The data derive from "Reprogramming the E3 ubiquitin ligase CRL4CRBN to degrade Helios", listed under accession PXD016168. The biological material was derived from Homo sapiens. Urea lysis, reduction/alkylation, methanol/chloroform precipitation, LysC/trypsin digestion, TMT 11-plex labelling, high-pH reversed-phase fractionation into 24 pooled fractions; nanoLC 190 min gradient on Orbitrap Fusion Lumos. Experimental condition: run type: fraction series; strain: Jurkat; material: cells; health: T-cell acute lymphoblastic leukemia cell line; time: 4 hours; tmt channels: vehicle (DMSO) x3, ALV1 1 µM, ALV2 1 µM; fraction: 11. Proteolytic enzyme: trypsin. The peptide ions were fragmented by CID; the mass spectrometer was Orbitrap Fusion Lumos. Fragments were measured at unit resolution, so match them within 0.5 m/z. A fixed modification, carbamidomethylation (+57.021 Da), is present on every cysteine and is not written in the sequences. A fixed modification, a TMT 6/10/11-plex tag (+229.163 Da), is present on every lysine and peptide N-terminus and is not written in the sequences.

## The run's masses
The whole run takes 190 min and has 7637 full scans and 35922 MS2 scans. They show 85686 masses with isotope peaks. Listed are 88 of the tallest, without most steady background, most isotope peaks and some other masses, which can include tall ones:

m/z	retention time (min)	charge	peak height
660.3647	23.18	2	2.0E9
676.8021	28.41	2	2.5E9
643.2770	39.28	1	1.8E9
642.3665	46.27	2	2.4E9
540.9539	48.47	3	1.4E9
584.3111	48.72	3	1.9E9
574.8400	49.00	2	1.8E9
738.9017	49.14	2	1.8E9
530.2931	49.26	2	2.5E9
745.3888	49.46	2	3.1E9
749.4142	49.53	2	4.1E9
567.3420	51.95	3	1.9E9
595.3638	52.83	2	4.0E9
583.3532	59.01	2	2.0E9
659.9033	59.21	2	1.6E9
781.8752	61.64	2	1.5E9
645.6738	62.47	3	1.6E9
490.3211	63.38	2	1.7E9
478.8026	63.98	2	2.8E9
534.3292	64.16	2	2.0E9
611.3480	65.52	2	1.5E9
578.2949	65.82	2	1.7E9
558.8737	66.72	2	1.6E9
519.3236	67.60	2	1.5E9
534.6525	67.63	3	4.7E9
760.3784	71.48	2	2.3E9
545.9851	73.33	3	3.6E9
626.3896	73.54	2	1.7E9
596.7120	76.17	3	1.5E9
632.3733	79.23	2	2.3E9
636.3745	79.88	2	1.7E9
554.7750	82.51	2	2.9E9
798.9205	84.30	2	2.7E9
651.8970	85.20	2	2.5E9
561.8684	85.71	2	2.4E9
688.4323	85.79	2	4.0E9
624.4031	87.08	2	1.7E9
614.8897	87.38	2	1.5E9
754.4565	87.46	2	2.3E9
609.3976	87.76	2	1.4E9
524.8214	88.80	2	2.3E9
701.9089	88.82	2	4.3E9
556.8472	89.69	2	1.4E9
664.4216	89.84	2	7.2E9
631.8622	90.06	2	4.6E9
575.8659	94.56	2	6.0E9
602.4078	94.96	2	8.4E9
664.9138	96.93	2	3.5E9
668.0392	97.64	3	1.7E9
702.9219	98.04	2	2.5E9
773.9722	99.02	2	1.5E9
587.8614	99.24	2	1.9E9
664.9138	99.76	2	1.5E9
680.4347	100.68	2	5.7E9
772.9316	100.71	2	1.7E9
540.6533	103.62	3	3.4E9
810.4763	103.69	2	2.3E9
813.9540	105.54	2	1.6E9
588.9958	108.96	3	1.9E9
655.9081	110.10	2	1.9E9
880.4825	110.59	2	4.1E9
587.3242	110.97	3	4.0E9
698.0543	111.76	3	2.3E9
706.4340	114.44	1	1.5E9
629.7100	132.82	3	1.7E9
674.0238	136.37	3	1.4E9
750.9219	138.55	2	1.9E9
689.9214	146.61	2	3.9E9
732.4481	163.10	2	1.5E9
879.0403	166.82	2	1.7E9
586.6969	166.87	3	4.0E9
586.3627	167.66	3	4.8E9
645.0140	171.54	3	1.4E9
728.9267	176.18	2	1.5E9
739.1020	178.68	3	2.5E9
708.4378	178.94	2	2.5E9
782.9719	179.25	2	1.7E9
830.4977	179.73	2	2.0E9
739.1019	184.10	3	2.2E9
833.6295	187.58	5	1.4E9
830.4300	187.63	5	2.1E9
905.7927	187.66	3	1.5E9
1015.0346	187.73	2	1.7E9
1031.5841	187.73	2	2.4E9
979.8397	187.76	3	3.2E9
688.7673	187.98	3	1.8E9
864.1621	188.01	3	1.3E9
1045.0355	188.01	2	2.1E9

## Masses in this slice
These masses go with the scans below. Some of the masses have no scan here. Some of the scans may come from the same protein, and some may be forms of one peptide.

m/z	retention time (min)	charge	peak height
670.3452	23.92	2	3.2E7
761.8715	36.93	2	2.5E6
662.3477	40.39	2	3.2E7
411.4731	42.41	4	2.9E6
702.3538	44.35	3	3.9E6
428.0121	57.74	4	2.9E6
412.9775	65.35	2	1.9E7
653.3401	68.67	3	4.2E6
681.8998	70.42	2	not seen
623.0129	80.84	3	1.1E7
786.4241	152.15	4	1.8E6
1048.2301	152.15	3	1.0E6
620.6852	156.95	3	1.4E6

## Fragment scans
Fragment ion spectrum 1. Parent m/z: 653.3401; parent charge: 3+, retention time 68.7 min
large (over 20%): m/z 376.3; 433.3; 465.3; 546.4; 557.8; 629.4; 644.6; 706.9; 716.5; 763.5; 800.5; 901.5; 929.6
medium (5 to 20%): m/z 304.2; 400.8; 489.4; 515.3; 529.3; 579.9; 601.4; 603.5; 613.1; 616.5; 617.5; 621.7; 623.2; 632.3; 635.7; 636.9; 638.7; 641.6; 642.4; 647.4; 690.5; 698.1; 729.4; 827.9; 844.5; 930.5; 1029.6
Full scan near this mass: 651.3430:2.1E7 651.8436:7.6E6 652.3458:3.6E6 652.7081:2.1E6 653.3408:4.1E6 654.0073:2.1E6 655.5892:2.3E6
First choice: ELEQAEQGQGLLEER, 0.99
Source protein: Double C2-like domain-containing protein alpha (DOC2A, Q14183)
Peaks accounted for: y2 304.2, b5(2+) 400.8, y3 433.3, y9(2+) 515.3, y4 546.4, b8(2+) 557.8, y10(2+) 579.9, b3 601.4, b9-18(2+) 613.1, b10-18(2+) 641.6, parent-18(3+) 647.4, b11-18(2+) 698.1, b11(2+) 706.9, y6 716.5, b4 729.4, b12(2+) 763.5, b5 or y14(2+) 800.5, b13(2+) 827.9, y7 844.5, y8 901.5, b6 929.6, b6 isotope 930.5, y9 1029.6

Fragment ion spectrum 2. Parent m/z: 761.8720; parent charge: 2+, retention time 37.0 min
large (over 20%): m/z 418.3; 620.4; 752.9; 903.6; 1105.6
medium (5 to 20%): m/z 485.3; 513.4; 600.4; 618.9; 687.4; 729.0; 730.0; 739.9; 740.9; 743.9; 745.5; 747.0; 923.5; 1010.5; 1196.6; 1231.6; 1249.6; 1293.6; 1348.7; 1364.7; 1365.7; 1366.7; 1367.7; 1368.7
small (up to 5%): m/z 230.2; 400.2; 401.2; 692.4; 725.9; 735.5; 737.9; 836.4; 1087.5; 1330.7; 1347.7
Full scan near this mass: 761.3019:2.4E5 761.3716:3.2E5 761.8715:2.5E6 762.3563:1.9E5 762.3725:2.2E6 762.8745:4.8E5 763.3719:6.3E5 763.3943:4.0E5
First choice: PWSSTDSDGSVR, 0.99
Source protein: R3H domain-containing protein 2 (R3HDM2, Q9Y2K5)
Peaks accounted for: y4-18 400.2, y4-17 401.2, y4 418.3, a2 485.3, b2 513.4, b3 600.4, y6 620.4, b4 687.4, y7 735.5, parent-18(2+) 752.9, y8 836.4, b6 903.6, y9 923.5, y10 1010.5, b8-18 1087.5, b8 1105.6, y11 1196.6, b10-18 1231.6, b10 1249.6, b11-18 1330.7, b11 1348.7

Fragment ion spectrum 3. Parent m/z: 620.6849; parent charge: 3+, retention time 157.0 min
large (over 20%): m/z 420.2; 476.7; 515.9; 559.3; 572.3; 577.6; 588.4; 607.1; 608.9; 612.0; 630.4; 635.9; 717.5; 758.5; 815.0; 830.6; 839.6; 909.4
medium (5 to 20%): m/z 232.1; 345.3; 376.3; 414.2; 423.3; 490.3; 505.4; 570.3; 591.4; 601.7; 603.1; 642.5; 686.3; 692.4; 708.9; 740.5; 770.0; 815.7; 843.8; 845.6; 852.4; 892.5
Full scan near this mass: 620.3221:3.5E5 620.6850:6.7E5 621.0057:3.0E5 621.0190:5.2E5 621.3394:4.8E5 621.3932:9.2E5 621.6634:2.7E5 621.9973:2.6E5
First choice: SIQTSVNALSADVLGR, 0.99
Source protein: T-complex protein 1 subunit eta (CCT7, Q99832)
Peaks accounted for: y2 232.1, y3 345.3, b8(2+) 515.9, y5 559.3, b9(2+) 572.3, y12(2+) 601.7, b10-18(2+) 607.1, y6 630.4, b4-17 or b11-18(2+) 642.5, b12(2+) 708.9, y7 717.5, b13(2+) 758.5, b14(2+) 815.0, y8 830.6, b15(2+) 843.8, b6 845.6

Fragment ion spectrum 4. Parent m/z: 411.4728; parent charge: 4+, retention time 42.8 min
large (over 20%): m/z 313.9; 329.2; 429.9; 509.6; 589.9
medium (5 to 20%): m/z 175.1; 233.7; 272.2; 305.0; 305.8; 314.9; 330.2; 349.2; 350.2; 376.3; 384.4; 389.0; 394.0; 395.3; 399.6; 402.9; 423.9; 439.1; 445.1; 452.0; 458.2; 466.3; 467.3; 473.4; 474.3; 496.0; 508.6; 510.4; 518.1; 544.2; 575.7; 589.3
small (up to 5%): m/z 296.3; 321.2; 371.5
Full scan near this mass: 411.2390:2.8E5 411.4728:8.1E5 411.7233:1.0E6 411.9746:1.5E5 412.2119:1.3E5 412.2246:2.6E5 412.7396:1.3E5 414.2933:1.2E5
First choice: RLEIFECHGPR, 0.99
Source protein: Zinc finger protein 106 (ZNF106, Q9H2Y7)
Peaks accounted for: y1 175.1, y4(2+) 233.7, y2 272.2, y5(2+) 313.9, y3 329.2, b4(2+) 371.5, b8(3+) 439.1, b5(2+) 445.1, y7(2+) 452.0, b9(3+) 458.2, y4 466.3, b6(2+) 509.6, b7(2+) 589.3

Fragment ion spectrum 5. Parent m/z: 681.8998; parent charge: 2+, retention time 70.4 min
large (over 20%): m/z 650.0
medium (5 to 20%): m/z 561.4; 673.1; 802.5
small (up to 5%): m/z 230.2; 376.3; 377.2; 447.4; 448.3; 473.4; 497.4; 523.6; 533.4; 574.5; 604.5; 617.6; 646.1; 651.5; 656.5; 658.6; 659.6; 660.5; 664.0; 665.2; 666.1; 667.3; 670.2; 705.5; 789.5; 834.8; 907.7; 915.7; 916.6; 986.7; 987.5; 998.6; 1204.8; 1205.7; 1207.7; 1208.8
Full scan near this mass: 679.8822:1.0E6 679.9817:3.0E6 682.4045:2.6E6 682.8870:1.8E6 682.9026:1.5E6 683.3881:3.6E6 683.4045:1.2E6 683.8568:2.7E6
First choice: M[+15.9949]ALPMPTK, 0.99
Source protein: Disco-interacting protein 2 homolog B (DIP2B, Q9P265)
Peaks accounted for: y1 376.3, b2 448.3, b3 561.4, y3 574.5, b4 658.6, parent-18(2+) 673.1, b5 789.5, y5 802.5, y6 915.7, y6 isotope 916.6

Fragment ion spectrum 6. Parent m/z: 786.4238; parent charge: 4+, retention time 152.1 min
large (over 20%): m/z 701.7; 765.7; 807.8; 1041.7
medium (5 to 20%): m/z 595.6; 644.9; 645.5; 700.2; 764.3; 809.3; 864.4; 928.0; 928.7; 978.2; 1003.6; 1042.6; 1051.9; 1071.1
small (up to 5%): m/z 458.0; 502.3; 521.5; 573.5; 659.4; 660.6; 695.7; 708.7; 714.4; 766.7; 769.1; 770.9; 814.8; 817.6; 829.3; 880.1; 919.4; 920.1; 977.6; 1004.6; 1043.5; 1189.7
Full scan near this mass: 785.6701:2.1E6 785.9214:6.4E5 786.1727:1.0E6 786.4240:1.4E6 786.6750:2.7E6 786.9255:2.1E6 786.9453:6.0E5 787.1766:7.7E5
First choice: AVMEQSGAWVQLSQKPDGINLQER, 0.90
Source protein: RNA-binding protein Nova-1 (NOVA1, P51513)
Peaks accounted for: y9(2+) 521.5, b9(2+) 595.6, y5 659.4, b4 660.6, y10(2+) 700.2, y11(2+) 764.3, b12(2+) 765.7, y12(2+) 807.8, b13(2+) 809.3, y13(2+) or b14-18(2+) 864.4, y14(2+) 928.0, y15(2+) 977.6, b8 1003.6, b8 isotope 1004.6, y9 1041.7, y9 isotope 1042.6, b15(2+) 1051.9, b9 1189.7

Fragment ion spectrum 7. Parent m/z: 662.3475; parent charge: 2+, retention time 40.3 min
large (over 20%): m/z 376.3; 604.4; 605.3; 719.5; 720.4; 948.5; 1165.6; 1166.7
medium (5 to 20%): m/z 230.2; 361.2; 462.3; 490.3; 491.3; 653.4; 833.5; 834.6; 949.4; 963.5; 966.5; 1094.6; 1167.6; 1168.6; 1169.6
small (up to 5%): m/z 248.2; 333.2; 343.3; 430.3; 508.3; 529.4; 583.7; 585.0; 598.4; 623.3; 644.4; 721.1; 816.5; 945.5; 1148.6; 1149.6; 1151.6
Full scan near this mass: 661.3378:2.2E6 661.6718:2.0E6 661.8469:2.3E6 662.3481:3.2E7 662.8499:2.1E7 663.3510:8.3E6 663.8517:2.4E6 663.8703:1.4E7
First choice: MEDDIDK, 0.99
Source protein: Polycomb protein EED (EED, O75530)
Peaks accounted for: a1 333.2, b1 361.2, y1 376.3, a2 462.3, b2 490.3, y2 491.3, y3 604.4, b3 605.3, parent-18(2+) 653.4, y4 719.5, b4 720.4, y5-18 816.5, b5 833.5, y5 834.6, y6-18 945.5, b6 948.5, b6 isotope 949.4, y6 963.5

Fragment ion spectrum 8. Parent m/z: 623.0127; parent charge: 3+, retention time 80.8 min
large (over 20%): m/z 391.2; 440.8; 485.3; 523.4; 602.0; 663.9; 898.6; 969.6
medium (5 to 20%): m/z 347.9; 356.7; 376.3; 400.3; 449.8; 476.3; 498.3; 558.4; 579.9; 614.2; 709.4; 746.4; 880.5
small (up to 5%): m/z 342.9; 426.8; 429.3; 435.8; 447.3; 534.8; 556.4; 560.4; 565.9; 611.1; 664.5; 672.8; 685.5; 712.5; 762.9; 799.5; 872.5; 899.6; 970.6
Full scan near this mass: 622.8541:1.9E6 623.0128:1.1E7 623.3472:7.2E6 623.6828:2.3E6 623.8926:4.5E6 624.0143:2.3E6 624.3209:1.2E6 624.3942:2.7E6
First choice: MHTISVPYSVM[+15.9949]K, 0.99
Source protein: Disco-interacting protein 2 homolog B (DIP2B, Q9P265)
Peaks accounted for: b4(2+) 356.7, y1 376.3, b5(2+) 400.3, b6-18(2+) 440.8, b6(2+) 449.8, y6-18(2+) 476.3, y6(2+) 485.3, y2 523.4, y7(2+) 534.8, b8(2+) 579.9, b10-18(2+) 663.9, b10(2+) 672.8, y10(2+) 685.5, y4 709.4, b4 712.5, b11(2+) 746.4, b5 799.5, y5 872.5, b6-18 880.5, b6 898.6, b6 isotope 899.6, y6 969.6, y6 isotope 970.6

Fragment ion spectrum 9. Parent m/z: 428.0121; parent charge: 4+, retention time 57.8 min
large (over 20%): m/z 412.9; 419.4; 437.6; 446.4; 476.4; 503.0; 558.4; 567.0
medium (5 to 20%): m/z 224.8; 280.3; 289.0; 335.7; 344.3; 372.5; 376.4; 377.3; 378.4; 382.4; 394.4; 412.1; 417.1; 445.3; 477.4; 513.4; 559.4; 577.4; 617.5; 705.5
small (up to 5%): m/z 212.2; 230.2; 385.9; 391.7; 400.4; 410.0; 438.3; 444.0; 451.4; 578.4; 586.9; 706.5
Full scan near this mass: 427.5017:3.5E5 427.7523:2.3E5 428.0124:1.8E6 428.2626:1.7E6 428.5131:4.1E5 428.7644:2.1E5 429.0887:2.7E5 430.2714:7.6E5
First choice: FVTQIQHIHK, 0.99
Source protein: Protein Jumonji (JARID2, Q92833)
Peaks accounted for: y6(3+) 335.7, y1 376.4, b1 377.3, y4(2+) 382.4, b5(2+) 410.0, y8(3+) 412.1, y5(2+) 446.4, b2 476.4, b2 isotope 477.4, y6(2+) 503.0, y2 513.4, y7(2+) 567.0, b3 577.4, b3 isotope 578.4, y8(2+) 617.5, b4 705.5, b4 isotope 706.5

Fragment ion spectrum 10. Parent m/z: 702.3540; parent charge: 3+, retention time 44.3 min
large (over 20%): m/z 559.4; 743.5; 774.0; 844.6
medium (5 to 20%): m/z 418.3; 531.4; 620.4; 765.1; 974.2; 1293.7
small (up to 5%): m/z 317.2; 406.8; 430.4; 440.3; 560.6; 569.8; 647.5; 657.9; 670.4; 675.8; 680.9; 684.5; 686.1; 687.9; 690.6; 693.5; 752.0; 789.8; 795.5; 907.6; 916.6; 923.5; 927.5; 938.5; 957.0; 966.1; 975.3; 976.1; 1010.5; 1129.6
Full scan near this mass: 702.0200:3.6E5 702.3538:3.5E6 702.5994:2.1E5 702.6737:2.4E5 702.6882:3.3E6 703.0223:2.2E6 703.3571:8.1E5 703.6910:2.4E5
Relative to scan 2, the neutral mass is about 582.31 Da heavier. Shared peaks include that scan's y4, y6, y9 and y10.
First choice: SLEPRPWSSTDSDGSVR, 0.99
Source protein: R3H domain-containing protein 2 (R3HDM2, Q9Y2K5)
Peaks accounted for: b1 317.2, b5(2+) 406.8, y4 418.3, b2 430.4, a3 531.4, b3 559.4, b3 isotope 560.6, y6 620.4, b11(2+) 743.5, y14-18(2+) 765.1, y14(2+) 774.0, b5-17 795.5, b13(2+) 844.6, b15-18(2+) 907.6, b15(2+) 916.6, y9 923.5, b16(2+) 966.1, y10 1010.5, y12 1293.7

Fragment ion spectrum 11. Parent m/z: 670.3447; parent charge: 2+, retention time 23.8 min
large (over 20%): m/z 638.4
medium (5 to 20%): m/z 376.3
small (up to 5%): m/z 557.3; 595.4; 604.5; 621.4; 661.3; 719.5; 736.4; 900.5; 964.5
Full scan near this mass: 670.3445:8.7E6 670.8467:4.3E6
Relative to scan 7, the neutral mass is about 15.99 Da heavier. Recurring here: that scan's y1, y3 and y4. Moved by the same mass: scan 7's b3 to 621.4, b4 to 736.4, b6 to 964.5.
First choice: M[+15.9949]EDDIDK, 0.90
Source protein: Polycomb protein EED (EED, O75530)
Peaks accounted for: y1 376.3, y3 604.5, b3 621.4, parent-18(2+) 661.3, y4 719.5, b4 736.4, b6 964.5

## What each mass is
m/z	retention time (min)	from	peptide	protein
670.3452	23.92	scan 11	M[+15.9949]EDDIDK	EED
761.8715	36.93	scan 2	PWSSTDSDGSVR	R3HDM2
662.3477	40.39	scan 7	MEDDIDK	EED
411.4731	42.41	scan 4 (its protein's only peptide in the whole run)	RLEIFECHGPR	ZNF106 (rests on one peptide)
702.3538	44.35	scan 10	SLEPRPWSSTDSDGSVR	R3HDM2
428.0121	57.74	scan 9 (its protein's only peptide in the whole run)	FVTQIQHIHK	JARID2 (rests on one peptide)
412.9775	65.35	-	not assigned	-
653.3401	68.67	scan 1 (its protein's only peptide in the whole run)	ELEQAEQGQGLLEER	DOC2A (rests on one peptide)
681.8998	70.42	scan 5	M[+15.9949]ALPMPTK	DIP2B
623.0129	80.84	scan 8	MHTISVPYSVM[+15.9949]K	DIP2B
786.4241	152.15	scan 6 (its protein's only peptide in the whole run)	AVMEQSGAWVQLSQKPDGINLQER	NOVA1 (rests on one peptide)
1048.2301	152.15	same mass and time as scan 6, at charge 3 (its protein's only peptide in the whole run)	AVMEQSGAWVQLSQKPDGINLQER	NOVA1 (rests on one peptide)
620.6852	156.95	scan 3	SIQTSVNALSADVLGR	CCT7

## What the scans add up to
- Scans 2 and 10: 2 peptides of R3H domain-containing protein 2 (R3HDM2, Q9Y2K5). These scans cover residues 322-338 of its 976 residues.
- Scans 5 and 8: 2 peptides of Disco-interacting protein 2 homolog B (DIP2B, Q9P265). These scans cover residues 119-126 and 579-590 of its 1576 residues.